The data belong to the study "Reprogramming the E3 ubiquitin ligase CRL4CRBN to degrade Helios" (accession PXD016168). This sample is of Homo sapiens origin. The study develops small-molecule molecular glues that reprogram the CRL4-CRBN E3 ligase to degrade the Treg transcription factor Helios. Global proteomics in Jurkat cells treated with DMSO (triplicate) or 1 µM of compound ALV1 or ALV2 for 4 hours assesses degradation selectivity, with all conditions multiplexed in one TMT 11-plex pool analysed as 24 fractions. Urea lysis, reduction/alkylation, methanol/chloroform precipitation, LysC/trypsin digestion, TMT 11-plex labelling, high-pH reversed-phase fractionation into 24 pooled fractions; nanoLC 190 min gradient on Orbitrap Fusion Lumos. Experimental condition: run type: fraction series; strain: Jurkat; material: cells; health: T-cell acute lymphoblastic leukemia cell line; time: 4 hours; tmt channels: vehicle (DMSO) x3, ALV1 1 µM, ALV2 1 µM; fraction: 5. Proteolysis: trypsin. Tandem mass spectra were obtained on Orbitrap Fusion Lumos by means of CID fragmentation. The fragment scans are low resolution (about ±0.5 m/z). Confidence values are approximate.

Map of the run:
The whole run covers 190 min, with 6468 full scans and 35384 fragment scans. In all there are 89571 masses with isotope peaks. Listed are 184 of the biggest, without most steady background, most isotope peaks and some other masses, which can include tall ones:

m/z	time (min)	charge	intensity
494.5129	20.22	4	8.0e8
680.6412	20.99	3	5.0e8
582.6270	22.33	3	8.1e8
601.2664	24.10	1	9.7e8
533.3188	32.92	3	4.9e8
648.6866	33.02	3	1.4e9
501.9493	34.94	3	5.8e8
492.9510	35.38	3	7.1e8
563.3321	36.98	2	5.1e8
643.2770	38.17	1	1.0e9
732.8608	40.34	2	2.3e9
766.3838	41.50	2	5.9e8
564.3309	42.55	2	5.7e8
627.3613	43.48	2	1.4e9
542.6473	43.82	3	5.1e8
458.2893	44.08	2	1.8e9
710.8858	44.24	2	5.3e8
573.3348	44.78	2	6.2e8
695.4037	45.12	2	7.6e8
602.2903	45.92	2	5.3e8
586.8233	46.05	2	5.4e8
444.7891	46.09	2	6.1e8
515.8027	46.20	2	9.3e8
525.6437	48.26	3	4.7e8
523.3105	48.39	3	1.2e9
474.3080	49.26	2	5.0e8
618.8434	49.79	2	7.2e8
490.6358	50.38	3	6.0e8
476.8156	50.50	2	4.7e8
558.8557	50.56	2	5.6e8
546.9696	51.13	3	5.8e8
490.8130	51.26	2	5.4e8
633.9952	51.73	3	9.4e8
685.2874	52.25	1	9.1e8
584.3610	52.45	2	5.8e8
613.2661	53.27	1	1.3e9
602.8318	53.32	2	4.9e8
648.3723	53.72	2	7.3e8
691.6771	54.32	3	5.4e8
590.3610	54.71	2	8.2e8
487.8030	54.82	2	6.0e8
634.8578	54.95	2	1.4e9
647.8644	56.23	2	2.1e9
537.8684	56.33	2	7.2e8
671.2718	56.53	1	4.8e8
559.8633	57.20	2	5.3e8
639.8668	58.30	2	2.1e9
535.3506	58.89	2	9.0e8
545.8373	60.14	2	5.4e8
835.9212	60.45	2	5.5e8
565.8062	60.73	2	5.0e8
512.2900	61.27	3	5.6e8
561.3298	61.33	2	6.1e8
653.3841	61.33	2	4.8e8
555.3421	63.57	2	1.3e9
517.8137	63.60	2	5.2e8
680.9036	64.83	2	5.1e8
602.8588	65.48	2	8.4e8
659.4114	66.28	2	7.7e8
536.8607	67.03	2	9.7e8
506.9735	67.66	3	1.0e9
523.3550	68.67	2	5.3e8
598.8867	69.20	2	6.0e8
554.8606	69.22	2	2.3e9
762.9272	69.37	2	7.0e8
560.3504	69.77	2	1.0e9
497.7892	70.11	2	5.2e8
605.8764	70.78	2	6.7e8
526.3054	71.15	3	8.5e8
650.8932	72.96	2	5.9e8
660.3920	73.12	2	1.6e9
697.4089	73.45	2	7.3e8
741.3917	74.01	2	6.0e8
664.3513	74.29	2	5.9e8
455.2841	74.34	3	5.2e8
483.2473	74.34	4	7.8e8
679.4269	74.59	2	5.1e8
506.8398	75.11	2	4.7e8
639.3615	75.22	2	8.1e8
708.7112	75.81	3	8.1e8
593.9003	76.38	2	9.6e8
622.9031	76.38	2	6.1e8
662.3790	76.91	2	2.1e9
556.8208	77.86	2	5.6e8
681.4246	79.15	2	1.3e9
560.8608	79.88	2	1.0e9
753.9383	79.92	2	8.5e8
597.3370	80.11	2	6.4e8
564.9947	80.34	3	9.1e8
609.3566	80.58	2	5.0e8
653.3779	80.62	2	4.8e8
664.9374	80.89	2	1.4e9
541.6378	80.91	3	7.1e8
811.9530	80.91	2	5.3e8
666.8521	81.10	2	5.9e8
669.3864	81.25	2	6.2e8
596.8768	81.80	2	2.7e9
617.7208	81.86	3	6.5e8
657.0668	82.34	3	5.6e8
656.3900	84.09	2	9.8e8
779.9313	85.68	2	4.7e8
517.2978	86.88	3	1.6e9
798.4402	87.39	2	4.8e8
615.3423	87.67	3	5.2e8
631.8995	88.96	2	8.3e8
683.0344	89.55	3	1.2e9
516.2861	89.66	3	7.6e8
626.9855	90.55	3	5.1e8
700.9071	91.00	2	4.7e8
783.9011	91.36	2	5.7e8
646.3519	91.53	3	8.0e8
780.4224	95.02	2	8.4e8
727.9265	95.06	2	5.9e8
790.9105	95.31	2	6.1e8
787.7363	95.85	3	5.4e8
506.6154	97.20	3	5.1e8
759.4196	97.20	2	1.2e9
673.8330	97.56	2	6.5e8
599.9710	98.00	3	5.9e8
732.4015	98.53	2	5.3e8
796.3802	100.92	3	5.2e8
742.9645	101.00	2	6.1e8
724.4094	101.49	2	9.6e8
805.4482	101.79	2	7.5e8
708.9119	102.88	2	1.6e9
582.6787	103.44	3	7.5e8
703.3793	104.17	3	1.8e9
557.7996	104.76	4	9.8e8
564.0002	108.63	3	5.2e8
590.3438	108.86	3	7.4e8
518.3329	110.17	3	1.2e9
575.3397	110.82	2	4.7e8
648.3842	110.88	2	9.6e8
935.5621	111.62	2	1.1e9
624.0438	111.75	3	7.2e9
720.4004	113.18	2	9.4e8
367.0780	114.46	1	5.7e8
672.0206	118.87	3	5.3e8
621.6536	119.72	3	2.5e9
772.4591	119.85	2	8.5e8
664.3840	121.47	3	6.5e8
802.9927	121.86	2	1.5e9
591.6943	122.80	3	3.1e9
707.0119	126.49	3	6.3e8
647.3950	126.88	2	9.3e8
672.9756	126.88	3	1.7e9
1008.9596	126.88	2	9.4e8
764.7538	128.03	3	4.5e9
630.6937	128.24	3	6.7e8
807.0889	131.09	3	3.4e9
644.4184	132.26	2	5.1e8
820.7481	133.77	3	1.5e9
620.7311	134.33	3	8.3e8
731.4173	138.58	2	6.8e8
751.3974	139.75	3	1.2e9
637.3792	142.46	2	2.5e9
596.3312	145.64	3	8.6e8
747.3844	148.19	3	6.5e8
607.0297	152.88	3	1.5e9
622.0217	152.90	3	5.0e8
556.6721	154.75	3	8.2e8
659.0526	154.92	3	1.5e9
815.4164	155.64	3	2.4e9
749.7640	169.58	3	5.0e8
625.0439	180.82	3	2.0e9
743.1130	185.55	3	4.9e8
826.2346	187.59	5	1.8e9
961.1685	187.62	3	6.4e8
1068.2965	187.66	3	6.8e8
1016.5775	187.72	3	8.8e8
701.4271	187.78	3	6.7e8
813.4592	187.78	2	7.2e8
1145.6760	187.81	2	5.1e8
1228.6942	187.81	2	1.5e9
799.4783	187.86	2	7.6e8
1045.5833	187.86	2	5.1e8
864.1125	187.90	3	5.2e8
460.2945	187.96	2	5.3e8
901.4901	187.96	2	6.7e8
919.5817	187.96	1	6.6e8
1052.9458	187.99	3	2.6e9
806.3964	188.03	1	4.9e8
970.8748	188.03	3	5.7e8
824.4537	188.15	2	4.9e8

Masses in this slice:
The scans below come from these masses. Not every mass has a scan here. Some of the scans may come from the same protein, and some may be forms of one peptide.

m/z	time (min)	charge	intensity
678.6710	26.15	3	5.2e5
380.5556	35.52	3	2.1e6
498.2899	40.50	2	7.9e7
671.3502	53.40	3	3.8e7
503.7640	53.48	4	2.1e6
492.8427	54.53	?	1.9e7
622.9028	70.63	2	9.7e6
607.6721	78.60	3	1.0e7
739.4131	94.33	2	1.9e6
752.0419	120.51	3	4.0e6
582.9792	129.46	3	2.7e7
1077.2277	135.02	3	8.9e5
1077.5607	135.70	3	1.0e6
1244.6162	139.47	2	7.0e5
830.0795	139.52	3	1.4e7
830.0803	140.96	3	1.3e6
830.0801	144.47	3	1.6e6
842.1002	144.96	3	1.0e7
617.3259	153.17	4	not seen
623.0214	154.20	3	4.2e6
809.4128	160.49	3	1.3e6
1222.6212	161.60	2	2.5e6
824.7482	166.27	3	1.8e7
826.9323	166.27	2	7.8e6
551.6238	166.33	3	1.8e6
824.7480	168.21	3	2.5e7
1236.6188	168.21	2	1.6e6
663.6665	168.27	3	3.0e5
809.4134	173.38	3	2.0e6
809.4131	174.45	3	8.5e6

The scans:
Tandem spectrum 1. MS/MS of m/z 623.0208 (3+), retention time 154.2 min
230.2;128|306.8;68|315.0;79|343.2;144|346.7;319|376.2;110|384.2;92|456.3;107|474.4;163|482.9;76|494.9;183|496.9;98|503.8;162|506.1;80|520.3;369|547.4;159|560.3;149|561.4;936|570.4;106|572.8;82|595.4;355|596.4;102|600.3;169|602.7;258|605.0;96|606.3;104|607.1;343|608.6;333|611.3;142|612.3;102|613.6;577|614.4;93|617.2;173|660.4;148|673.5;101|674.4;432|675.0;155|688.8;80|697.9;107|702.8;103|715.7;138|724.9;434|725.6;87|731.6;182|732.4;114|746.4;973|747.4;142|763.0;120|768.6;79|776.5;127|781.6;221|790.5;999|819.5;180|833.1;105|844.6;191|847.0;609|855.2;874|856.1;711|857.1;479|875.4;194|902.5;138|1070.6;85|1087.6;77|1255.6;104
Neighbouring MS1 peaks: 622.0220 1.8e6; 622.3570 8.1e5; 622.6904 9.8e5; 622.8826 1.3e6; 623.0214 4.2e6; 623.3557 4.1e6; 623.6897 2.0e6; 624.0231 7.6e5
Peptide: [+229.1629]-LLRPPWEPETMLR [0.99]
Protein: Protein capicua homolog (CIC, Q96RK0)
Peak labels: 306.8 is b(3)^2+ | 315.0 is a(1) | 343.2 is b(1) | 456.3 is b(2) | 496.9 is b(6)^2+ | 520.3 is y(4) | 561.4 is b(7)^2+ | 595.4 is b(3)-NH3 | 596.4 is b(3)-NH3 M+1 | 617.2 is precursor-H2O^3+ | 674.4 is b(9)^2+ | 724.9 is b(10)^2+ | 746.4 is y(6) | 747.4 is y(6) M+1 | 763.0 is y(12)^2+ | 781.6 is b(11)-H2O^2+ | 790.5 is b(11)^2+ | 847.0 is b(12)^2+ | 875.4 is y(7) | 1255.6 is y(10)

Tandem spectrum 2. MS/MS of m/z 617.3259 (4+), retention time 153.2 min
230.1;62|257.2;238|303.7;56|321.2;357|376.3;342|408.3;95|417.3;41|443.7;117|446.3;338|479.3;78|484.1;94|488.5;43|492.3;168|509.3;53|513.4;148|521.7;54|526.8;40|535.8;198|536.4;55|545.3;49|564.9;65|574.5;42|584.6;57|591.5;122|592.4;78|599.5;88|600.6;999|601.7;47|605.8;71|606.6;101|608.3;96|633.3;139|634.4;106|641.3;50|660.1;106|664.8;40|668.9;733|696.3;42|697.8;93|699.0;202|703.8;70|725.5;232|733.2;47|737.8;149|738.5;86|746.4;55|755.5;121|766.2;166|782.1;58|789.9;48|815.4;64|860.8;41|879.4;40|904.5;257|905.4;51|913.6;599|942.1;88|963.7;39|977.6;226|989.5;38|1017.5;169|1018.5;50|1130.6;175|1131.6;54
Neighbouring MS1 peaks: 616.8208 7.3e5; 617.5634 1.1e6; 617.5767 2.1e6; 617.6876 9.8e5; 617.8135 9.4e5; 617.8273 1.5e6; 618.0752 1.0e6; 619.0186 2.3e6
Peptide: [+229.1629]-C[+57.0215]QDLSALLHELSNDGAHK[+229.1629] [0.99]
Protein: BTB/POZ domain-containing protein KCTD20 (KCTD20, Q7Z5Y7)
Peak labels: 257.2 is y(2)^2+ | 321.2 is y(4)^2+ | 376.3 is y(1) | 446.3 is y(10)^3+ | 479.3 is y(7)^2+ | 484.1 is y(11)^3+ | 513.4 is y(2) | 535.8 is y(8)^2+ | 591.5 is y(9)-H2O^2+ | 600.6 is y(9)^2+ | 633.3 is b(3) | 641.3 is y(4) | 668.9 is y(10)^2+ | 697.8 is b(17)^3+ | 699.0 is b(10)^2+ | 725.5 is y(11)^2+ | 738.5 is y(5)-H2O | 755.5 is b(11)^2+ | 782.1 is y(12)^2+ | 815.4 is b(5)-H2O | 904.5 is b(6) | 905.4 is b(6) M+1 | 913.6 is b(14)^2+ | 942.1 is b(15)^2+ | 977.6 is b(16)^2+ | 989.5 is a(7) | 1017.5 is b(7) | 1018.5 is b(7) M+1 | 1130.6 is b(8) | 1131.6 is b(8) M+1

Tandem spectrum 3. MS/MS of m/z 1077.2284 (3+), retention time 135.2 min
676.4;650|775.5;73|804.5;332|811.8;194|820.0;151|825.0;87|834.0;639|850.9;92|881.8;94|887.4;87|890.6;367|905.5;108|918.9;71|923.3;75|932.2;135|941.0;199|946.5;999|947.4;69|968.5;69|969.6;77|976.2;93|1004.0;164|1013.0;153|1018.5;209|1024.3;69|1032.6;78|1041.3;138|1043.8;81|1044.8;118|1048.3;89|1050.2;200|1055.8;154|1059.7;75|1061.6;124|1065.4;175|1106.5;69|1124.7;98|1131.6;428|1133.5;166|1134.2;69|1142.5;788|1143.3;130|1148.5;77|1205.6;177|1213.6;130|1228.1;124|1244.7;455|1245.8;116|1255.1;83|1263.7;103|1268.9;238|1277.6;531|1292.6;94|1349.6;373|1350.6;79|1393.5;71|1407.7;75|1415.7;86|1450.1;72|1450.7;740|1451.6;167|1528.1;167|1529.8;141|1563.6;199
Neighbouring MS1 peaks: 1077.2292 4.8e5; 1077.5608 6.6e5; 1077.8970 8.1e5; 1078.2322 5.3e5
Peptide: [+229.1629]-TLGSTDTILIGNNHITGSGSN[+0.9840]GNVPYLQR [0.98]
Protein: Lysine-specific demethylase 6A (KDM6A, O15550)
Peak labels: 676.4 is y(5) | 775.5 is y(6) | 804.5 is b(6) | 825.0 is b(14)-H2O^2+ | 834.0 is b(14)^2+ | 850.9 is y(16)^2+ | 887.4 is b(7)-H2O | 890.6 is b(15)^2+ | 905.5 is b(7) | 932.2 is b(16)-H2O^2+ | 941.0 is b(16)^2+ | 946.5 is y(8) | 947.4 is y(8) M+1 | 969.6 is b(17)^2+ | 1004.0 is b(18)-H2O^2+ | 1013.0 is b(18)^2+ | 1018.5 is b(8) | 1032.6 is b(19)-H2O^2+ | 1050.2 is y(20)^2+ | 1061.6 is y(9) | 1106.5 is y(21)^2+ | 1131.6 is b(9) | 1133.5 is b(21)-H2O^2+ | 1142.5 is b(21)^2+ | 1148.5 is y(10) | 1205.6 is y(11) | 1213.6 is y(23)^2+ | 1228.1 is b(23)^2+ | 1244.7 is b(10) | 1245.8 is b(10) M+1 | 1268.9 is b(24)-H2O^2+ | 1277.6 is b(24)^2+ | 1292.6 is y(12) | 1349.6 is y(13) | 1350.6 is y(13) M+1 | 1407.7 is b(26)^2+ | 1415.7 is b(12) | 1450.1 is y(28)^2+ | 1450.7 is y(14) | 1451.6 is y(14) M+1 | 1529.8 is b(13) | 1563.6 is y(15)

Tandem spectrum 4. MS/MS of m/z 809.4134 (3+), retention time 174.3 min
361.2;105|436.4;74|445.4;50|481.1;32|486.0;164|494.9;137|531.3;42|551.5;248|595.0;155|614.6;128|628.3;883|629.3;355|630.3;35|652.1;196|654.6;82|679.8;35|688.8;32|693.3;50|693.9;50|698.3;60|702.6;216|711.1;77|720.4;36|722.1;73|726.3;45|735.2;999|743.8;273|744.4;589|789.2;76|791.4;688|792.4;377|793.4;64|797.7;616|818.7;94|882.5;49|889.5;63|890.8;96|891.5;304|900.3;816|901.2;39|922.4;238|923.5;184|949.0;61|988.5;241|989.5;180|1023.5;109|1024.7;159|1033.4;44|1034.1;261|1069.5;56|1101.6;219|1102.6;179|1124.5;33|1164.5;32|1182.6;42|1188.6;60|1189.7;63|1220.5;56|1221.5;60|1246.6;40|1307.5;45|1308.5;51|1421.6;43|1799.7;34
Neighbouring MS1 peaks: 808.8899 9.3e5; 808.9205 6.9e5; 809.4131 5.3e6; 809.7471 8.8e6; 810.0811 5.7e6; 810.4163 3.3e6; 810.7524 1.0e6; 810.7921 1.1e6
Peptide: [+229.1629]-D[-18.0106]LYANTVLSGGTTMYPGIADR [0.45]; [+229.1629]-DLYANT[-18.0106]VLSGGTTMYPGIADR [0.40]; none of these [0.15]
The site of the modification is ambiguous.
Protein: Actin, cytoplasmic 1 (ACTB, P60709) (or a close relative)
Peak labels (best match): 361.2 is y(3) | 494.9 is b(7)^2+ | 531.3 is y(5) | 551.5 is b(8)^2+ | 595.0 is b(9)^2+ | 628.3 is y(6) | 629.3 is y(6) M+1 | 652.1 is b(11)^2+ | 654.6 is y(13)-H2O^2+ | 693.3 is b(12)-H2O^2+ | 702.6 is b(12)^2+ | 743.8 is b(13)-H2O^2+ | 791.4 is y(7) | 792.4 is y(7) M+1 | 818.7 is b(14)^2+ | 889.5 is b(6) | 900.3 is b(15)^2+ | 922.4 is y(8) | 988.5 is b(7) | 989.5 is b(7) M+1 | 1023.5 is y(9) | 1024.7 is b(18)-H2O^2+ | 1033.4 is b(18)^2+ | 1069.5 is b(19)^2+ | 1101.6 is b(8) | 1102.6 is b(8) M+1 | 1124.5 is y(10) | 1164.5 is y(11)-NH3 | 1188.6 is b(9) | 1220.5 is y(12)-H2O | 1221.5 is y(12)-NH3 | 1307.5 is y(13)-H2O | 1421.6 is y(14)-NH3

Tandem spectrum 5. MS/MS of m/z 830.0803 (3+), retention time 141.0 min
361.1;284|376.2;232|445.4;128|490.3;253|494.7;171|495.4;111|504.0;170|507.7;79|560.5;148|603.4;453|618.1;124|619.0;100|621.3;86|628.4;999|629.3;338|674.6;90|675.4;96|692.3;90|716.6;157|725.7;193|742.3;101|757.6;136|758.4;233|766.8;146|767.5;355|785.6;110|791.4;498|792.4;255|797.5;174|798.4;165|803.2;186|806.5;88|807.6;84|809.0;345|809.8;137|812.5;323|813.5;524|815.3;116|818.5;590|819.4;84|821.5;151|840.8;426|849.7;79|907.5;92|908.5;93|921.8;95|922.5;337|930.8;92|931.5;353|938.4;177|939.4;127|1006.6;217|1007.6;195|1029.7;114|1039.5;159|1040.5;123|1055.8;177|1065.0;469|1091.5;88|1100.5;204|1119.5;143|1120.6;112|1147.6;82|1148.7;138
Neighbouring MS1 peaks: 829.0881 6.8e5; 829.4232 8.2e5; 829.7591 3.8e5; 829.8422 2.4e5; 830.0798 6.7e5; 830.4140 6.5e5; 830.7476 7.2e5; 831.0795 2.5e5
Peptide: [+229.1629]-DLYANTVLS[+27.9949]GGTTM[+15.9949]YPGIADR [0.70]; [+229.1629]-DLYANTVLSGGT[+27.9949]TM[+15.9949]YPGIADR [0.15]; none of these [0.15]
The site of the modification is ambiguous.
Protein: Actin, cytoplasmic 1 (ACTB, P60709) (or a close relative)
Peak labels (best match): 361.1 is y(3) | 621.3 is b(3) | 628.4 is y(6) | 629.3 is y(6) M+1 | 692.3 is b(4) | 742.3 is y(14)^2+ | 791.4 is y(7) | 792.4 is y(7) M+1 | 806.5 is b(5) | 849.7 is b(14)^2+ | 907.5 is b(6) | 938.4 is y(8) | 939.4 is y(8) M+1 | 1006.6 is b(7) | 1039.5 is y(9) | 1040.5 is y(9) M+1 | 1065.0 is b(18)^2+ | 1100.5 is b(19)^2+ | 1119.5 is b(8) | 1120.6 is b(8) M+1 | 1148.7 is b(20)-H2O^2+

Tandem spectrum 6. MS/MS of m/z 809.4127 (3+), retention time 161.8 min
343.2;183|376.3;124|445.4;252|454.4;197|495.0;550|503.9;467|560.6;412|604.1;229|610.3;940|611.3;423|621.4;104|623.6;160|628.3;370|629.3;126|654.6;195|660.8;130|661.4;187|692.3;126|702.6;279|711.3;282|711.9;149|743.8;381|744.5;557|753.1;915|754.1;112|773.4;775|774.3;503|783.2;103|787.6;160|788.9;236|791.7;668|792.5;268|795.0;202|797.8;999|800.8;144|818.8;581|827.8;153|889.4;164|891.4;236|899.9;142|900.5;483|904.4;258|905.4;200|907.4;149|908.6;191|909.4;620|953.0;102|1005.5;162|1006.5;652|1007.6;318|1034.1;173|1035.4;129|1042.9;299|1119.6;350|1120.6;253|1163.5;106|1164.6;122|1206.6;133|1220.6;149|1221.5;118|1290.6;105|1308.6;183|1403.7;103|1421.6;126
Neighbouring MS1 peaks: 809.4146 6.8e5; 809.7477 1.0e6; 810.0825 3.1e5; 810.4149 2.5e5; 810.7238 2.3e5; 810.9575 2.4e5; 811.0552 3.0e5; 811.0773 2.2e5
Peptide: not identified

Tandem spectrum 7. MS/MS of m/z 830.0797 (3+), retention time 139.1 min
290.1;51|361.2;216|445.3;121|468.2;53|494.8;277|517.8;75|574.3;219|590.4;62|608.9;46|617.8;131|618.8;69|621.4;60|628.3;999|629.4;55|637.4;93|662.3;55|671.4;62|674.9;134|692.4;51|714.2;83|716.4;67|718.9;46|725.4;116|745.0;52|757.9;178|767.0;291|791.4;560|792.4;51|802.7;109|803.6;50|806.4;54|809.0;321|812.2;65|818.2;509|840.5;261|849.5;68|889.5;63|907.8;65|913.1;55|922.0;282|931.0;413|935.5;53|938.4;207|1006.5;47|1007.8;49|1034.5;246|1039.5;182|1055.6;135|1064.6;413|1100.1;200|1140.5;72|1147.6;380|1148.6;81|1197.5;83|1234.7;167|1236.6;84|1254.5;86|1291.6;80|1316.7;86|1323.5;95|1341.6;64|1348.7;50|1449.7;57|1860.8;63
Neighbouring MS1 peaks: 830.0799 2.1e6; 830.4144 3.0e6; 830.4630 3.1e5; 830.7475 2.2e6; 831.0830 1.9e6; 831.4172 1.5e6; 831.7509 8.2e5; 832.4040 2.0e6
Peptide: [+229.1629]-DLYANT[+27.9949]VLSGGTTM[+15.9949]YPGIADR [0.90]
Protein: Actin, cytoplasmic 1 (ACTB, P60709) (or a close relative)
Peak labels: 290.1 is y(2) | 361.2 is y(3) | 468.2 is b(6)^2+ | 517.8 is b(7)^2+ | 574.3 is b(8)^2+ | 590.4 is y(11)-H2O^2+ | 617.8 is b(9)^2+ | 621.4 is b(3) | 628.3 is y(6) | 629.4 is y(6) M+1 | 637.4 is b(10)-H2O^2+ | 662.3 is y(13)-H2O^2+ | 671.4 is y(13)^2+ | 674.9 is b(11)^2+ | 692.4 is b(4) | 716.4 is b(12)-H2O^2+ | 718.9 is y(14)-H2O^2+ | 725.4 is b(12)^2+ | 767.0 is b(13)-H2O^2+ | 791.4 is y(7) | 792.4 is y(7) M+1 | 806.4 is b(5) | 840.5 is b(14)-H2O^2+ | 849.5 is b(14)^2+ | 922.0 is b(15)-H2O^2+ | 931.0 is b(15)^2+ | 935.5 is b(6) | 938.4 is y(8) | 1006.5 is a(7) | 1034.5 is b(7) | 1039.5 is y(9) | 1055.6 is b(18)-H2O^2+ | 1064.6 is b(18)^2+ | 1100.1 is b(19)^2+ | 1140.5 is y(10) | 1147.6 is b(8) | 1148.6 is b(8) M+1 | 1197.5 is y(11) | 1234.7 is b(9) | 1236.6 is y(12)-H2O | 1254.5 is y(12) | 1291.6 is b(10) | 1341.6 is y(13) | 1348.7 is b(11) | 1449.7 is b(12) | 1860.8 is b(15)

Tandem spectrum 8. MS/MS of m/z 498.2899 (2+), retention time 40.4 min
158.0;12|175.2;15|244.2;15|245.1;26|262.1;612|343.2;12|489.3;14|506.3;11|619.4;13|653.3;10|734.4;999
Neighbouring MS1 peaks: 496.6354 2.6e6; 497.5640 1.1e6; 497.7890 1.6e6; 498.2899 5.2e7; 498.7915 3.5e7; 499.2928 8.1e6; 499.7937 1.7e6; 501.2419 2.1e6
Peptide: [+229.1629]-RHPGGSR [0.70]; none of these [0.30]
Protein: Acyl-CoA (8-3)-desaturase (FADS1, O60427) (or a close relative), if the peptide is right
Peak labels: 175.2 is y(1) | 245.1 is y(2)-NH3 | 262.1 is y(2) | 506.3 is b(2)-NH3 | 734.4 is b(5)

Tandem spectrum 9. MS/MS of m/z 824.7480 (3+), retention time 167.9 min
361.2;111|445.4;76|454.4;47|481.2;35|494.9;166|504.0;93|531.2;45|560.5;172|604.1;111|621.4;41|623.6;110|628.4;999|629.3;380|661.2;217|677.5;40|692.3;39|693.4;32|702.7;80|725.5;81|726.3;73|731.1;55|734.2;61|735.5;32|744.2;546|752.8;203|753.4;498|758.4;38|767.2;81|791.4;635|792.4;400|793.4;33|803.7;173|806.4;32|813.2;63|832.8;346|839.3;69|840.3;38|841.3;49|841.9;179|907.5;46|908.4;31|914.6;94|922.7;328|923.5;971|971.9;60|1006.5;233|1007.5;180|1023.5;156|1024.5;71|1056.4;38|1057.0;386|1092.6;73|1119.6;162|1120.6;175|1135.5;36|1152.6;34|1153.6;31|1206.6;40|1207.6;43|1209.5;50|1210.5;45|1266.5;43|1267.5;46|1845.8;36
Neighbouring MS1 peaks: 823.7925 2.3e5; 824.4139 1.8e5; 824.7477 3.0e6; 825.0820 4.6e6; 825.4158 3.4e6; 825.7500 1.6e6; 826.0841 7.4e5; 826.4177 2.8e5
Against scan 7, the neutral mass is about 16.00 Da lighter. Recurring here: that scan's b(3), b(4), b(5), b(12)^2+, y(3), y(6) and y(7). Moved by the same mass: that scan's y(9) to 1023.5.
Peptide: [+229.1629]-DLYANTVLSGGT[+27.9949]TMYPGIADR [0.90]
Protein: Actin, cytoplasmic 1 (ACTB, P60709) (or a close relative)
Peak labels: 361.2 is y(3) | 504.0 is b(7)^2+ | 531.2 is y(5) | 560.5 is b(8)^2+ | 604.1 is b(9)^2+ | 621.4 is b(3) | 623.6 is b(10)-H2O^2+ | 628.4 is y(6) | 629.3 is y(6) M+1 | 661.2 is b(11)^2+ | 677.5 is y(13)^2+ | 692.3 is b(4) | 725.5 is b(12)^2+ | 791.4 is y(7) | 792.4 is y(7) M+1 | 806.4 is b(5) | 832.8 is b(14)-H2O^2+ | 907.5 is b(6) | 908.4 is b(6) M+1 | 922.7 is b(15)^2+ or y(8) | 971.9 is b(16)^2+ | 1006.5 is b(7) | 1007.5 is b(7) M+1 | 1023.5 is y(9) | 1024.5 is y(9) M+1 | 1119.6 is b(8) | 1135.5 is y(10)-NH3 | 1152.6 is y(10) | 1153.6 is y(10) M+1 | 1206.6 is b(9) | 1209.5 is y(11) | 1210.5 is y(11) M+1 | 1266.5 is y(12)

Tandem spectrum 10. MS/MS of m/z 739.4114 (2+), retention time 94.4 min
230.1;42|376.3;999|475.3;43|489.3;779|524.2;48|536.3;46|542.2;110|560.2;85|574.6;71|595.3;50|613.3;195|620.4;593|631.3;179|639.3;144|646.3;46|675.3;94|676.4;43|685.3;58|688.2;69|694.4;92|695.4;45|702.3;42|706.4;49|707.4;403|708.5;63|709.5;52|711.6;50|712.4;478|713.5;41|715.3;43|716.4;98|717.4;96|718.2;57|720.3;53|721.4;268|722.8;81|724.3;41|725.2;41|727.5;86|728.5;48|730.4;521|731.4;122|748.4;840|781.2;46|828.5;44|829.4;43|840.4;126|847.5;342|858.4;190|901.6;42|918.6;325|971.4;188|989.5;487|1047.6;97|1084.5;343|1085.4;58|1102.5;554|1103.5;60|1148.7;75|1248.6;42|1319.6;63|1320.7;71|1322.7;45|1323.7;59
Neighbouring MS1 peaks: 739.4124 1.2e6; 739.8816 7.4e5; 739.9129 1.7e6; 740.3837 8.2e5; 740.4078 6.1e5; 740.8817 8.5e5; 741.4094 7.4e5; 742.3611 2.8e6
Peptide: TVETEAVQMLK[+229.1629] [0.99]
Protein: Serine/threonine-protein phosphatase 2A 56 kDa regulatory subunit delta isoform (PPP2R5D, Q14738)
Peak labels: 376.3 is y(1) | 489.3 is y(2) | 542.2 is b(5)-H2O | 560.2 is b(5) | 613.3 is b(6)-H2O | 620.4 is y(3) | 631.3 is b(6) | 639.3 is y(9)^2+ | 702.3 is a(7) | 712.4 is b(7)-H2O | 713.5 is b(7)-H2O M+1 | 748.4 is y(4) | 840.4 is b(8)-H2O | 847.5 is y(5) | 858.4 is b(8) | 901.6 is y(6)-NH3 | 918.6 is y(6) | 971.4 is b(9)-H2O | 989.5 is b(9) | 1047.6 is y(7) | 1084.5 is b(10)-H2O | 1085.4 is b(10)-H2O M+1 | 1102.5 is b(10) | 1103.5 is b(10) M+1 | 1148.7 is y(8)

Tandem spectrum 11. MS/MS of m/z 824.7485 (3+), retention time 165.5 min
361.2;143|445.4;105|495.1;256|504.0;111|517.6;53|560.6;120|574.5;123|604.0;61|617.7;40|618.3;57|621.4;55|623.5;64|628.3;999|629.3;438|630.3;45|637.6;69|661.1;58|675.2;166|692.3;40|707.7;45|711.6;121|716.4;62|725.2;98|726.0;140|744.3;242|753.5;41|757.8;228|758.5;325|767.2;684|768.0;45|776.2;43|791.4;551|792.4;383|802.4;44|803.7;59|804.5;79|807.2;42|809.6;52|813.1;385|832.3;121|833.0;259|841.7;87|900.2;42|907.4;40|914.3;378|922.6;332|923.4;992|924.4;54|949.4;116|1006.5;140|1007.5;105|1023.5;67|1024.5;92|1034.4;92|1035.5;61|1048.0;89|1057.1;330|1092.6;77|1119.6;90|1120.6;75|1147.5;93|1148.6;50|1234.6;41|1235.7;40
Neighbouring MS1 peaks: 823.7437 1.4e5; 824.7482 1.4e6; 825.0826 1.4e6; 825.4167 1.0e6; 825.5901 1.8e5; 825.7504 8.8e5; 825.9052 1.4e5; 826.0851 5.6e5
Same precursor as scan 9, but 2 min earlier. A modification may sit on another residue here, which would move the fragments between the two sites. Recurring here: scan 9's b(4), b(6), b(7), b(8), y(3), y(6), y(7) and y(9).
Peptide: [+229.1629]-DLYANTVLS[+27.9949]GGTTMYPGIADR [0.60]; [+229.1629]-DLYANT[+27.9949]VLSGGTTMYPGIADR [0.15]; [+229.1629]-DLYANTVLSGGT[+27.9949]TMYPGIADR [0.05]; none of these [0.20]
The site of the modification is ambiguous.
Protein: Actin, cytoplasmic 1 (ACTB, P60709) (or a close relative), if the peptide is right
Peak labels (best match): 361.2 is y(3) | 621.4 is b(3) | 628.3 is y(6) | 629.3 is y(6) M+1 | 675.2 is b(11)^2+ | 692.3 is b(4) | 716.4 is b(12)-H2O^2+ | 767.2 is b(13)-H2O^2+ | 791.4 is y(7) | 832.3 is b(14)-H2O^2+ | 841.7 is b(14)^2+ | 907.4 is b(6) | 922.6 is y(8) | 923.4 is b(15)^2+ | 1006.5 is b(7) | 1007.5 is b(7) M+1 | 1023.5 is y(9) | 1048.0 is b(18)-H2O^2+ or b(18)-NH3^2+ | 1119.6 is b(8) | 1120.6 is b(8) M+1 | 1234.6 is b(9) | 1235.7 is b(9) M+1

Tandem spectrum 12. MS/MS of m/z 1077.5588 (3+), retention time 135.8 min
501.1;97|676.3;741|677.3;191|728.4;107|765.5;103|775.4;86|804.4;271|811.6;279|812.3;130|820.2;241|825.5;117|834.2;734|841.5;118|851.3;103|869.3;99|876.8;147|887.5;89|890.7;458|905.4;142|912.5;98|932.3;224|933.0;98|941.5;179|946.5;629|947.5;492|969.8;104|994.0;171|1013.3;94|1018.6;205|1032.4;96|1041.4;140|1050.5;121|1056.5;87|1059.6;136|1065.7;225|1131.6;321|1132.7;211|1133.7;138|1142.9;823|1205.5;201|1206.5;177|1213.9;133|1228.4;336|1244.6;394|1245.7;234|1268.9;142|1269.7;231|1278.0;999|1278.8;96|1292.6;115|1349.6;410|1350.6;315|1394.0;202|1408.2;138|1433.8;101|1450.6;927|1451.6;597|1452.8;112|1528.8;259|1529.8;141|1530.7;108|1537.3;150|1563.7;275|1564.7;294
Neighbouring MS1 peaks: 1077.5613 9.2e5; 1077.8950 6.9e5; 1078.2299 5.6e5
Peptide: [+229.1629]-TLGSTDTILIGNNHITGSGSN[+0.9840]GNVPYLQR picked at isotope +1 [0.90]
Protein: Lysine-specific demethylase 6A (KDM6A, O15550)
Peak labels: 676.3 is y(5) | 677.3 is y(5) M+1 | 775.4 is y(6) | 804.4 is b(6) | 834.2 is b(14)^2+ | 887.5 is b(7)-H2O | 890.7 is b(15)^2+ | 905.4 is b(7) | 941.5 is b(16)^2+ | 946.5 is y(8) | 969.8 is b(17)^2+ | 1013.3 is b(18)^2+ | 1018.6 is b(8) | 1050.5 is y(20)^2+ | 1131.6 is b(9) | 1132.7 is b(9) M+1 | 1142.9 is b(21)^2+ | 1205.5 is y(11) | 1206.5 is y(11) M+1 | 1213.9 is y(23)^2+ | 1228.4 is b(23)^2+ | 1244.6 is b(10) | 1245.7 is b(10) M+1 | 1278.0 is b(24)^2+ | 1292.6 is y(12) | 1349.6 is y(13) | 1350.6 is y(13) M+1 | 1408.2 is b(26)^2+ | 1450.6 is y(14) | 1451.6 is y(14) M+1 | 1528.8 is b(28)^2+ | 1563.7 is y(15) | 1564.7 is y(15) M+1

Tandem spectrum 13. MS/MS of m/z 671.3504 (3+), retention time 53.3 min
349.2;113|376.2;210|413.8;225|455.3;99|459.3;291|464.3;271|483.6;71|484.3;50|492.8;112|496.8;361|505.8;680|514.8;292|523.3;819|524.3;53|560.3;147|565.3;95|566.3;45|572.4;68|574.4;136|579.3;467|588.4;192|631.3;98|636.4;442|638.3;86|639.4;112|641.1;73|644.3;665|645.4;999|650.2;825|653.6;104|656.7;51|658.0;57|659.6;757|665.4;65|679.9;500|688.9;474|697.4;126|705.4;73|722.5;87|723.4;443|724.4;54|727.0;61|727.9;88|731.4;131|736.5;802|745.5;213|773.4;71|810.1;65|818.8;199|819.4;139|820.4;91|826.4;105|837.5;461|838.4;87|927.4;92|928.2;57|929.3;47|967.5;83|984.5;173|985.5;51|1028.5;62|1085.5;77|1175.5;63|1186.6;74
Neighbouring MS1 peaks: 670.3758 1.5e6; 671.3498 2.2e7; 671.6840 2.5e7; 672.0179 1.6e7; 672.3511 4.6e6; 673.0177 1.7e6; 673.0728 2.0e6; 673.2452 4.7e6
Peptide: [+229.1629]-C[+57.0215]GIHETTFNSIM[+15.9949]K[+229.1629] [0.99]
Protein: Actin, cytoplasmic 1 (ACTB, P60709) (or a close relative)
Peak labels: 349.2 is b(4)^2+ | 376.2 is y(1) | 413.8 is b(5)^2+ | 455.3 is b(6)-H2O^2+ | 464.3 is b(6)^2+ | 492.8 is y(6)^2+ | 505.8 is b(7)-H2O^2+ | 514.8 is b(7)^2+ | 523.3 is y(2) | 524.3 is y(2) M+1 | 560.3 is b(3) | 579.3 is b(8)-H2O^2+ | 588.4 is b(8)^2+ | 636.4 is y(3) | 645.4 is b(9)^2+ | 665.4 is precursor-H2O^3+ | 679.9 is b(10)-H2O^2+ | 688.9 is b(10)^2+ | 697.4 is b(4) | 705.4 is y(4)-H2O | 723.4 is y(4) | 724.4 is y(4) M+1 | 727.0 is y(10)^2+ | 736.5 is b(11)-H2O^2+ | 745.5 is b(11)^2+ | 818.8 is b(12)^2+ | 826.4 is b(5) | 837.5 is y(5) | 838.4 is y(5) M+1 | 927.4 is b(6) | 967.5 is y(6)-NH3 | 984.5 is y(6) | 985.5 is y(6) M+1 | 1028.5 is b(7) | 1085.5 is y(7) | 1175.5 is b(8) | 1186.6 is y(8)

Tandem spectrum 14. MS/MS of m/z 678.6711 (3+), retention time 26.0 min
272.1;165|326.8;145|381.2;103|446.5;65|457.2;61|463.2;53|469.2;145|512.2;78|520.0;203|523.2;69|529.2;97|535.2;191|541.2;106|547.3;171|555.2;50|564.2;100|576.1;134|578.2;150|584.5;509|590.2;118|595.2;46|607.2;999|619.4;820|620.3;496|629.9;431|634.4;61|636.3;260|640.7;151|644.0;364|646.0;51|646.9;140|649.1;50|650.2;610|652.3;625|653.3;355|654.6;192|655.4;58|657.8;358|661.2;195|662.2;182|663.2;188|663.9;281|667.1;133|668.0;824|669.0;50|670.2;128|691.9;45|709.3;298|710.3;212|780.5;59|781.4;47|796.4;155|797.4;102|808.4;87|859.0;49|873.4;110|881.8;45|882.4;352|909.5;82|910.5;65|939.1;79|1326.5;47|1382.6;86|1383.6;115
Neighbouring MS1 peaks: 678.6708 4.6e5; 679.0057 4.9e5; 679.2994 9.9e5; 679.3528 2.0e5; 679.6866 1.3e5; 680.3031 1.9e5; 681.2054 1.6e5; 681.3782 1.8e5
Peptide: [+229.1629]-GPPPTTEEEASGPPGEPR [0.90]
Protein: Protein capicua homolog (CIC, Q96RK0)
Peak labels: 272.1 is y(2) | 326.8 is y(6)^2+ | 463.2 is b(3)-H2O | 520.0 is b(8)^2+ | 555.2 is y(5) | 578.2 is b(4) | 584.5 is b(9)^2+ | 634.4 is y(6)-H2O | 652.3 is y(6) | 663.2 is b(11)^2+ | 691.9 is b(12)^2+ | 709.3 is y(7) | 780.5 is b(6) | 796.4 is y(8) | 797.4 is y(8) M+1 | 808.4 is b(15)-H2O^2+ | 881.8 is b(16)^2+ | 909.5 is b(7) | 1382.6 is b(12)

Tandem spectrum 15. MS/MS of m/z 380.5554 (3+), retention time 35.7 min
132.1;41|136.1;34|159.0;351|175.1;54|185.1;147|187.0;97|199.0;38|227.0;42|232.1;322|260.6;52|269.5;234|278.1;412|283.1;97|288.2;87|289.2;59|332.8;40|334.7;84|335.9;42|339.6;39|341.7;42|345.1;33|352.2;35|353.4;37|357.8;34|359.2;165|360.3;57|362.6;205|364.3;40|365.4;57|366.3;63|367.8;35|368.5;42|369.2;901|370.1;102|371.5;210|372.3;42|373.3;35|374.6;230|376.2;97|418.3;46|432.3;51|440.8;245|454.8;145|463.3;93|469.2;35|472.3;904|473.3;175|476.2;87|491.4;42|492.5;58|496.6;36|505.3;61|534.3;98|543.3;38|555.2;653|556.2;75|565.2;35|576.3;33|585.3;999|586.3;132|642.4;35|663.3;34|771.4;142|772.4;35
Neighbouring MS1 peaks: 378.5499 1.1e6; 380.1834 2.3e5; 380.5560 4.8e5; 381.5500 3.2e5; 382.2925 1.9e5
Peptide: [+229.1629]-EIIWHGR [0.99]
Protein: Lysine-specific demethylase 6A (KDM6A, O15550)
Peak labels: 159.0 is imm(W) | 175.1 is y(1) | 185.1 is y(3)^2+ | 232.1 is y(2) | 278.1 is y(4)^2+ | 334.7 is y(5)^2+ | 352.2 is y(3)-NH3 | 359.2 is b(1) | 360.3 is b(1) M+1 | 369.2 is y(3) | 370.1 is y(3) M+1 | 374.6 is precursor-H2O^3+ | 454.8 is b(5)^2+ | 472.3 is b(2) | 473.3 is b(2) M+1 | 555.2 is y(4) | 556.2 is y(4) M+1 | 585.3 is b(3) | 586.3 is b(3) M+1 | 771.4 is b(4) | 772.4 is b(4) M+1

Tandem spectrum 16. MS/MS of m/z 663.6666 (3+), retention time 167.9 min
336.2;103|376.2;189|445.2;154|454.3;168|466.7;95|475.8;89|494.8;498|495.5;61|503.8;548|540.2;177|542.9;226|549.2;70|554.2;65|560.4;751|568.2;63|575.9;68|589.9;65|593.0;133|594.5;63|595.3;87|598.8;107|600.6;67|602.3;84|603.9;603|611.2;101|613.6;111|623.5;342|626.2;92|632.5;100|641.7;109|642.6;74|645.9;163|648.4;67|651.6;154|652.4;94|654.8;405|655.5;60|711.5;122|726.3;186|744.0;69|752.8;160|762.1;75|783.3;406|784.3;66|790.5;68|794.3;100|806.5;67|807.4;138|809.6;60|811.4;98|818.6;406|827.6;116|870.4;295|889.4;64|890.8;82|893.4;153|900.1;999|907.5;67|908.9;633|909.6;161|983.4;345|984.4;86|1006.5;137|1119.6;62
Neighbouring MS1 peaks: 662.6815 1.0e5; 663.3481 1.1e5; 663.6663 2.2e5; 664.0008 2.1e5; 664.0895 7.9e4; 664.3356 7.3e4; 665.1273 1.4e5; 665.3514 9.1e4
Against scan 9, this peptide measures about 483.24 Da lighter. The peaks in common include scan 9's b(5), b(6), b(7), b(7)^2+, b(8), b(8)^2+ and b(9)^2+. Shifted by that mass: scan 9's y(11) to 726.3 (y(7) here), y(12) to 783.3 (y(8) here).
Peptide: [+229.1629]-DLYANTVLSGGTTMYPG [0.90]
Protein: Actin, cytoplasmic 1 (ACTB, P60709) (or a close relative)
Peak labels: 336.2 is y(3) | 503.8 is b(7)^2+ | 560.4 is b(8)^2+ | 568.2 is y(5) | 603.9 is b(9)^2+ | 623.5 is b(10)-H2O^2+ | 632.5 is b(10)^2+ | 711.5 is b(12)^2+ | 726.3 is y(7) | 762.1 is b(13)^2+ | 783.3 is y(8) | 784.3 is y(8) M+1 | 806.5 is b(5) | 818.6 is b(14)-H2O^2+ | 827.6 is b(14)^2+ | 870.4 is y(9) | 889.4 is b(6)-H2O | 900.1 is b(15)-H2O^2+ | 907.5 is b(6) | 908.9 is b(15)^2+ | 983.4 is y(10) | 984.4 is y(10) M+1 | 1006.5 is b(7) | 1119.6 is b(8)

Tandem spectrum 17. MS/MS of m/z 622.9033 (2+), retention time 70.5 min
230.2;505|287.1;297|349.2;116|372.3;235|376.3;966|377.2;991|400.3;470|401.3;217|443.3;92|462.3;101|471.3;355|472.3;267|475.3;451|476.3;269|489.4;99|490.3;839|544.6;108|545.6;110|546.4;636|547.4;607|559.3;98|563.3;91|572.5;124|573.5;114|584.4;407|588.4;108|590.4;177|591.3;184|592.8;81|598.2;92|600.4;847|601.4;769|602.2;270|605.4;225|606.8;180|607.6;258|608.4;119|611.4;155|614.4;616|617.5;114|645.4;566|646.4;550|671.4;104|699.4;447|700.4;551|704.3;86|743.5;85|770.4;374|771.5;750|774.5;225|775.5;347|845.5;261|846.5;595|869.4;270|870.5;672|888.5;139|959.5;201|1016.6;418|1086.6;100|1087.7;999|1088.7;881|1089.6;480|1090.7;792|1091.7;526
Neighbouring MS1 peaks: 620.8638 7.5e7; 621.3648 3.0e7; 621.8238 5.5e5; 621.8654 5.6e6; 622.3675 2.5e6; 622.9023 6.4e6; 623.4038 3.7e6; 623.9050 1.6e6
Peptide: [+229.1629]-GLAEVAVK[+229.1629] [0.99]
Protein: Nucleolar complex protein 3 homolog (NOC3L, Q8WTT2)
Peak labels: 287.1 is b(1) | 372.3 is a(2) | 376.3 is y(1) | 400.3 is b(2) | 443.3 is a(3) | 471.3 is b(3) | 475.3 is y(2) | 546.4 is y(3) | 600.4 is b(4) | 645.4 is y(4) | 671.4 is a(5) | 699.4 is b(5) | 770.4 is b(6) | 774.5 is y(5) | 845.5 is y(6) | 869.4 is b(7)

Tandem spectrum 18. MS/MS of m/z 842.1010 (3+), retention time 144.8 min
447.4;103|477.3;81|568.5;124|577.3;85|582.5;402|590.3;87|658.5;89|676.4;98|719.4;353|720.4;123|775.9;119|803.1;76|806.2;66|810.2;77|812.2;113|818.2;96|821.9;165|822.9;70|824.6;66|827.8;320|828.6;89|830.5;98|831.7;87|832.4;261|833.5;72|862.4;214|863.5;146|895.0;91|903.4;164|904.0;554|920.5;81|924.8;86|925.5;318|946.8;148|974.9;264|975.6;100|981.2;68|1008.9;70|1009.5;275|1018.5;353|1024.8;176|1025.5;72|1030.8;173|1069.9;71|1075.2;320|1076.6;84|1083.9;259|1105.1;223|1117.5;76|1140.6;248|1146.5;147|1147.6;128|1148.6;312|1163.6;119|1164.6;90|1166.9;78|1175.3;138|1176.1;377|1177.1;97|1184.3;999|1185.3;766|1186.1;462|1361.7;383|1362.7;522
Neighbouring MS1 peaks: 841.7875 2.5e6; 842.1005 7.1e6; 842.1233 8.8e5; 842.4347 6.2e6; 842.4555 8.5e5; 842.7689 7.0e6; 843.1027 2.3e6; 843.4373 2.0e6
Peptide: [+229.1629]-SC[+57.0215]LENSSRPTSTIWVSMLAR [0.99]
Protein: DNA-directed RNA polymerase II subunit RPB2 (POLR2B, P30876)
Peak labels: 477.3 is b(2) | 577.3 is y(5) | 582.5 is y(10)^2+ or b(8)^2+ | 590.3 is b(3) | 658.5 is y(6)-H2O | 676.4 is y(6) | 719.4 is b(4) | 720.4 is b(4) M+1 | 775.9 is b(12)^2+ | 803.1 is y(14)^2+ | 862.4 is y(7) | 863.5 is y(7) M+1 | 903.4 is y(16)^2+ or b(6)-NH3 | 920.5 is b(6) | 925.5 is b(14)^2+ | 974.9 is b(15)^2+ | 1008.9 is b(16)-H2O^2+ | 1018.5 is b(16)^2+ | 1024.8 is y(18)^2+ | 1076.6 is y(9) | 1083.9 is b(17)^2+ | 1146.5 is b(8)-NH3 or y(10)-NH3 | 1163.6 is b(8) or y(10) | 1176.1 is b(19)^2+ | 1361.7 is y(12) or b(10)

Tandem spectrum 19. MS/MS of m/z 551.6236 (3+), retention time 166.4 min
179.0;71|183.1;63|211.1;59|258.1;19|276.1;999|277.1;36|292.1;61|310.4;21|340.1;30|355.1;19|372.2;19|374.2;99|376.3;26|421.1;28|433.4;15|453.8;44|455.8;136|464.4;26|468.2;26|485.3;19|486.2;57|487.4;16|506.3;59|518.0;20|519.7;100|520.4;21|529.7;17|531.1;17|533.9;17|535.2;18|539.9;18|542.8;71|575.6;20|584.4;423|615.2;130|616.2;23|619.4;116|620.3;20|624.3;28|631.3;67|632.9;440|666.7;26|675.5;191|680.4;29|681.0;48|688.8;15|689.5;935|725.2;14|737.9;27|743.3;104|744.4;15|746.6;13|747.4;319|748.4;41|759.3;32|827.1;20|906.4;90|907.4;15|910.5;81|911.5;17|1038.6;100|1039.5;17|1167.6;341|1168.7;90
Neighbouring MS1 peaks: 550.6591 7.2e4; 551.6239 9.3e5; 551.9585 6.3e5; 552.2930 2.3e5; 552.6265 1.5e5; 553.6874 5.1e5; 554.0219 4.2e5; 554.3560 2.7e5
Peptide: [+229.1629]-YLLQYQEPIPC[+57.0215] [0.99]
Protein: Proteasome subunit alpha type-4 (PSMA4, P25789)
Peak labels: 179.0 is y(1) | 276.1 is y(2) | 374.2 is b(4)^2+ | 455.8 is b(5)^2+ | 468.2 is y(4)-H2O | 486.2 is y(4) | 506.3 is b(2) | 519.7 is b(6)^2+ | 584.4 is b(7)^2+ | 615.2 is y(5) | 616.2 is y(5) M+1 | 619.4 is b(3) | 620.3 is b(3) M+1 | 632.9 is b(8)^2+ | 680.4 is b(9)-H2O^2+ | 689.5 is b(9)^2+ | 737.9 is b(10)^2+ | 743.3 is y(6) | 744.4 is y(6) M+1 | 747.4 is b(4) | 748.4 is b(4) M+1 | 906.4 is y(7) | 907.4 is y(7) M+1 | 910.5 is b(5) | 911.5 is b(5) M+1 | 1038.6 is b(6) | 1039.5 is b(6) M+1 | 1167.6 is b(7) | 1168.7 is b(7) M+1

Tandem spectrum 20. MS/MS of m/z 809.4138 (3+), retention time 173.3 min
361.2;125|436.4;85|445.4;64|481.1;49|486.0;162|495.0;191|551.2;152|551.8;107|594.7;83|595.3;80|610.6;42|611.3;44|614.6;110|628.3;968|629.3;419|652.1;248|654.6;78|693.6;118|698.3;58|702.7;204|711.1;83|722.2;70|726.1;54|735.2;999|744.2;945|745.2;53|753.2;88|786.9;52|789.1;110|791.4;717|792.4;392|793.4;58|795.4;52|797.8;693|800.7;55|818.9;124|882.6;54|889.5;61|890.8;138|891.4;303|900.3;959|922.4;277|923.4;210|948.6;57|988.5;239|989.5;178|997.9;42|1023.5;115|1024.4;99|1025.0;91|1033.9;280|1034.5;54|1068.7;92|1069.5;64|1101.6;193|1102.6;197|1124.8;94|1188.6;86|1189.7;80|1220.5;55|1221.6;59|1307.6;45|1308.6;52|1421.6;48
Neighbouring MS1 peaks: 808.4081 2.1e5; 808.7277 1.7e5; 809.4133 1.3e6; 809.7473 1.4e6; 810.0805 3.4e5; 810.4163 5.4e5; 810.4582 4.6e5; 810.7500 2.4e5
Peptide: [+229.1629]-D[-18.0106]LYANTVLSGGTTMYPGIADR [0.50]; [+229.1629]-DLYANT[-18.0106]VLSGGTTMYPGIADR [0.35]; none of these [0.15]
The site of the modification is ambiguous.
Protein: Actin, cytoplasmic 1 (ACTB, P60709) (or a close relative)
Peak labels (best match): 361.2 is y(3) | 495.0 is b(7)^2+ | 628.3 is y(6) | 629.3 is y(6) M+1 | 652.1 is b(11)^2+ | 693.6 is b(12)-H2O^2+ | 702.7 is b(12)^2+ | 711.1 is y(14)-H2O^2+ | 744.2 is b(13)-H2O^2+ | 753.2 is b(13)^2+ | 791.4 is y(7) | 792.4 is y(7) M+1 | 889.5 is b(6) | 900.3 is b(15)^2+ | 922.4 is y(8) | 923.4 is y(8) M+1 | 948.6 is b(16)^2+ | 988.5 is b(7) | 989.5 is b(7) M+1 | 1023.5 is y(9) | 1033.9 is b(18)^2+ | 1101.6 is b(8) | 1188.6 is b(9) | 1189.7 is b(9) M+1 | 1221.6 is y(12)-NH3 | 1307.6 is y(13)-H2O | 1308.6 is y(13)-NH3 | 1421.6 is y(14)-NH3

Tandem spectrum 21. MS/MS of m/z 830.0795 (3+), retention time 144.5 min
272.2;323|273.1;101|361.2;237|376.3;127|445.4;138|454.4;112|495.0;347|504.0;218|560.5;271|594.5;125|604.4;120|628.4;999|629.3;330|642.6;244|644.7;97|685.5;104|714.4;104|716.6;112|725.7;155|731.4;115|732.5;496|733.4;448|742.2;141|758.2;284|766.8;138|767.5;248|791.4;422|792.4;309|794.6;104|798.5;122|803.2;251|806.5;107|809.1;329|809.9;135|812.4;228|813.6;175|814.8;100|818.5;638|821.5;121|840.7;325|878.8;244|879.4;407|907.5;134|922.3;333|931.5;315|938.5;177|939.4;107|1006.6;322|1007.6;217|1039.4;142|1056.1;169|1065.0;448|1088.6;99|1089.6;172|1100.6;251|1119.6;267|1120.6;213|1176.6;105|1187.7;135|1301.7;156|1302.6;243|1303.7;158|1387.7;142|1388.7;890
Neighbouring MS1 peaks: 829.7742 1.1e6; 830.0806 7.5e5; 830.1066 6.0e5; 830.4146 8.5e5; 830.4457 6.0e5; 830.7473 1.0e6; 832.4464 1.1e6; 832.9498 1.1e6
Peptide: [+229.1629]-DLYANTVLS[+27.9949]GGTTM[+15.9949]YPGIADR [0.20]; [+229.1629]-DLYANTVLSGGT[+27.9949]TM[+15.9949]YPGIADR [0.15]; none of these [0.65]
The site of the modification is ambiguous.
Protein: Actin, cytoplasmic 1 (ACTB, P60709) (or a close relative), if the peptide is right
Peak labels (best match): 361.2 is y(3) | 628.4 is y(6) | 629.3 is y(6) M+1 | 685.5 is y(13)^2+ | 716.6 is b(12)-H2O^2+ | 725.7 is b(12)^2+ | 742.2 is y(14)^2+ | 791.4 is y(7) | 806.5 is b(5) | 840.7 is b(14)-H2O^2+ | 907.5 is b(6) | 938.5 is y(8) | 939.4 is y(8) M+1 | 1006.6 is b(7) | 1007.6 is b(7) M+1 | 1039.4 is y(9) | 1119.6 is b(8) | 1120.6 is b(8) M+1

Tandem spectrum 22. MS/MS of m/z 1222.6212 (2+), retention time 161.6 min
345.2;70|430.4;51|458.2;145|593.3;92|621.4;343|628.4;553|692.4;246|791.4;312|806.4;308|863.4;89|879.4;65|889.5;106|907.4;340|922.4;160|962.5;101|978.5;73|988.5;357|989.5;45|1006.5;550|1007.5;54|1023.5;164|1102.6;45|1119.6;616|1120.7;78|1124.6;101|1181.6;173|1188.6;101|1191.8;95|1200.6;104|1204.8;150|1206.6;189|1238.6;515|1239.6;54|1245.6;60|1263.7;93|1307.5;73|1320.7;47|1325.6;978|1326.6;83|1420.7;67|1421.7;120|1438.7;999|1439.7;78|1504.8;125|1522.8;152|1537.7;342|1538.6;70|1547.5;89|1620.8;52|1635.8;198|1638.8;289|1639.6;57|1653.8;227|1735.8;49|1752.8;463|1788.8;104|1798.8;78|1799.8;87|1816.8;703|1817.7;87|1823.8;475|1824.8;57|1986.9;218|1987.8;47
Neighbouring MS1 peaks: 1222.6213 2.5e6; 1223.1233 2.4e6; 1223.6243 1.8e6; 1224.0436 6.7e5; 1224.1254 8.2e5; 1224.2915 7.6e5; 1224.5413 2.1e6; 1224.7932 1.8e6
Compared with scan 9, this peptide measures about 27.99 Da lighter. Recurring here: that scan's b(5), b(6), b(7), b(8), b(9), y(6), y(7) and y(9). Shifted by that mass: scan 9's y(10) to 1124.6, y(11) to 1181.6, y(12) to 1238.6.
Peptide: [+229.1629]-DLYANTVLSGGTTMYPGIADR [0.99]
Protein: Actin, cytoplasmic 1 (ACTB, P60709) (or a close relative)
Peak labels: 345.2 is b(1) | 430.4 is a(2) | 458.2 is b(2) | 593.3 is a(3) | 621.4 is b(3) | 628.4 is y(6) | 692.4 is b(4) | 791.4 is y(7) | 806.4 is b(5) | 879.4 is a(6) | 889.5 is b(6)-H2O | 907.4 is b(6) | 922.4 is y(8) | 978.5 is a(7) | 988.5 is b(7)-H2O | 1006.5 is b(7) | 1007.5 is b(7) M+1 | 1023.5 is y(9) | 1102.6 is b(8)-NH3 | 1119.6 is b(8) | 1120.7 is b(8) M+1 | 1124.6 is y(10) | 1181.6 is y(11) | 1188.6 is b(9)-H2O | 1206.6 is b(9) | 1238.6 is y(12) | 1239.6 is y(12) M+1 | 1245.6 is b(10)-H2O | 1263.7 is b(10) | 1307.5 is y(13)-H2O | 1320.7 is b(11) | 1325.6 is y(13) | 1326.6 is y(13) M+1 | 1420.7 is y(14)-H2O | 1421.7 is b(12) or y(14)-NH3 | 1438.7 is y(14) | 1439.7 is y(14) M+1 | 1504.8 is b(13)-H2O | 1522.8 is b(13) | 1537.7 is y(15) | 1538.6 is y(15) M+1 | 1620.8 is y(16)-H2O | 1635.8 is b(14)-H2O | 1638.8 is y(16) | 1639.6 is y(16) M+1 | 1653.8 is b(14) | 1735.8 is y(17)-NH3 | 1752.8 is y(17) | 1788.8 is a(15) | 1798.8 is b(15)-H2O | 1799.8 is b(15)-H2O M+1 | 1816.8 is b(15) | 1817.7 is b(15) M+1 | 1823.8 is y(18) | 1824.8 is y(18) M+1 | 1986.9 is y(19) | 1987.8 is y(19) M+1

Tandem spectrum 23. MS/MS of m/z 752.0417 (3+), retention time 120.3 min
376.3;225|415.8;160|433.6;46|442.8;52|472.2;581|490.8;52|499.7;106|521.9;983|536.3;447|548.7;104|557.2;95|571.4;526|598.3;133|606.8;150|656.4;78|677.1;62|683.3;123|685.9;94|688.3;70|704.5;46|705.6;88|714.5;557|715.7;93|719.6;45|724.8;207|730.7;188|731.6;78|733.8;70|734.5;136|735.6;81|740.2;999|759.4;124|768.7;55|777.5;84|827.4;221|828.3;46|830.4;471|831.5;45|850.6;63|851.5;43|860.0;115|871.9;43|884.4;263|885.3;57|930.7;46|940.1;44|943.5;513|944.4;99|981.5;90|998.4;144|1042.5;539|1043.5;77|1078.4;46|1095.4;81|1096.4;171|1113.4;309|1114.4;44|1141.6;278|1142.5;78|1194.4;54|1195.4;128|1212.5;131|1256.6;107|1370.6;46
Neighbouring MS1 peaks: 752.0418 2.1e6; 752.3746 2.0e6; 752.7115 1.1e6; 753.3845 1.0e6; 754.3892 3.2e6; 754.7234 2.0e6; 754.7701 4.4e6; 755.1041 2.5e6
Peptide: [+229.1629]-DDDIAALVVDNGSGM[+15.9949]C[+57.0215]K[+229.1629] [0.99]
Protein: Actin, cytoplasmic 1 (ACTB, P60709)
Peak labels: 376.3 is y(1) | 415.8 is b(6)^2+ | 442.8 is y(6)^2+ | 472.2 is b(7)^2+ | 499.7 is y(7)^2+ | 521.9 is b(8)^2+ | 536.3 is y(2) | 557.2 is y(8)^2+ or b(3)-H2O | 571.4 is b(9)^2+ | 606.8 is y(9)^2+ | 656.4 is y(10)^2+ | 683.3 is y(3) | 685.9 is b(11)^2+ | 688.3 is b(4) | 705.6 is b(12)-H2O^2+ | 714.5 is b(12)^2+ | 740.2 is y(4) | 759.4 is b(5) | 777.5 is b(14)-H2O^2+ | 827.4 is y(5) | 828.3 is y(5) M+1 | 830.4 is b(6) | 860.0 is b(15)^2+ | 884.4 is y(6) | 885.3 is y(6) M+1 | 940.1 is b(16)^2+ | 943.5 is b(7) | 944.4 is b(7) M+1 | 981.5 is y(7)-NH3 | 998.4 is y(7) | 1042.5 is b(8) | 1043.5 is b(8) M+1 | 1095.4 is y(8)-H2O | 1113.4 is y(8) | 1114.4 is y(8) M+1 | 1141.6 is b(9) | 1142.5 is b(9) M+1 | 1212.5 is y(9) | 1256.6 is b(10) | 1370.6 is b(11)

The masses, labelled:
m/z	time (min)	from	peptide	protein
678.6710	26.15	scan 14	[+229.1629]-GPPPTTEEEASGPPGEPR	CIC
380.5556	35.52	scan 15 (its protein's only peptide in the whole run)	[+229.1629]-EIIWHGR	KDM6A (rests on one peptide)
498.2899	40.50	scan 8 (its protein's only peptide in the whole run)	[+229.1629]-RHPGGSR (uncertain)	FADS1 (or a close relative), if the peptide is right (rests on one peptide)
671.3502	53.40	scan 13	[+229.1629]-C[+57.0215]GIHETTFNSIM[+15.9949]K[+229.1629]	ACTB (or a close relative)
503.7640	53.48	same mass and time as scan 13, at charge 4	[+229.1629]-C[+57.0215]GIHETTFNSIM[+15.9949]K[+229.1629]	ACTB (or a close relative)
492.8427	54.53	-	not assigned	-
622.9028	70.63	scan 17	[+229.1629]-GLAEVAVK[+229.1629]	NOC3L
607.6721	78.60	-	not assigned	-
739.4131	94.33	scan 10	TVETEAVQMLK[+229.1629]	PPP2R5D
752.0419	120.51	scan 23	[+229.1629]-DDDIAALVVDNGSGM[+15.9949]C[+57.0215]K[+229.1629]	ACTB
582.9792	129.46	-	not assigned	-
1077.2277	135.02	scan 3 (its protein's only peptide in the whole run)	[+229.1629]-TLGSTDTILIGNNHITGSGSN[+0.9840]GNVPYLQR	KDM6A (rests on one peptide)
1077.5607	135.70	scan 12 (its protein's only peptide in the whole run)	[+229.1629]-TLGSTDTILIGNNHITGSGSN[+0.9840]GNVPYLQR picked at isotope +1	KDM6A (rests on one peptide)
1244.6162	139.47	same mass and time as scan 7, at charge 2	[+229.1629]-DLYANT[+27.9949]VLSGGTTM[+15.9949]YPGIADR	ACTB (or a close relative)
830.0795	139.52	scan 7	[+229.1629]-DLYANT[+27.9949]VLSGGTTM[+15.9949]YPGIADR	ACTB (or a close relative)
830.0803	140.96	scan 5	[+229.1629]-DLYANTVLS[+27.9949]GGTTM[+15.9949]YPGIADR (site uncertain)	ACTB (or a close relative)
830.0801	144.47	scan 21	[+229.1629]-DLYANTVLS[+27.9949]GGTTM[+15.9949]YPGIADR (only a guess)	ACTB (or a close relative), if the peptide is right
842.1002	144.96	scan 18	[+229.1629]-SC[+57.0215]LENSSRPTSTIWVSMLAR	POLR2B
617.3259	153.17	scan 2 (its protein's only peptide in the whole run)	[+229.1629]-C[+57.0215]QDLSALLHELSNDGAHK[+229.1629]	KCTD20 (rests on one peptide)
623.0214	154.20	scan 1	[+229.1629]-LLRPPWEPETMLR	CIC
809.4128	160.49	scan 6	not assigned	-
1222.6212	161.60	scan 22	[+229.1629]-DLYANTVLSGGTTMYPGIADR	ACTB (or a close relative)
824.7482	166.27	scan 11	[+229.1629]-DLYANTVLS[+27.9949]GGTTMYPGIADR (uncertain)	ACTB (or a close relative), if the peptide is right
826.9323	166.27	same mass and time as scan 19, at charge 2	[+229.1629]-YLLQYQEPIPC[+57.0215]	PSMA4
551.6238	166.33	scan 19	[+229.1629]-YLLQYQEPIPC[+57.0215]	PSMA4
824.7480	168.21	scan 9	[+229.1629]-DLYANTVLSGGT[+27.9949]TMYPGIADR	ACTB (or a close relative)
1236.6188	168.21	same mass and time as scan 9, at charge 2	[+229.1629]-DLYANTVLSGGT[+27.9949]TMYPGIADR	ACTB (or a close relative)
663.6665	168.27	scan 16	[+229.1629]-DLYANTVLSGGTTMYPG	ACTB (or a close relative)
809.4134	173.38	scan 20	[+229.1629]-D[-18.0106]LYANTVLSGGTTMYPGIADR (site uncertain)	ACTB (or a close relative)
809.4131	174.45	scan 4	[+229.1629]-D[-18.0106]LYANTVLSGGTTMYPGIADR (site uncertain)	ACTB (or a close relative)

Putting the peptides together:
- Scans 1 and 14: 2 peptides of Protein capicua homolog (CIC, Q96RK0). These scans cover residues 338-350 and 1031-1048 of its 2517 residues.
- Scans 3, 12 and 15: 2 peptides of Lysine-specific demethylase 6A (KDM6A, O15550). These scans cover residues 584-612 and 1316-1322 of its 1401 residues.
- Scans 4, 5, 7, 9, 13, 16, 20, 22 and 23: 4 peptides of Actin, cytoplasmic 1 (ACTB, P60709). These scans cover residues 2-18, 272-284 and 292-312 of its 375 residues. 3 of the peptides could also come from a close relative. Scans 11 and 21 may belong here too.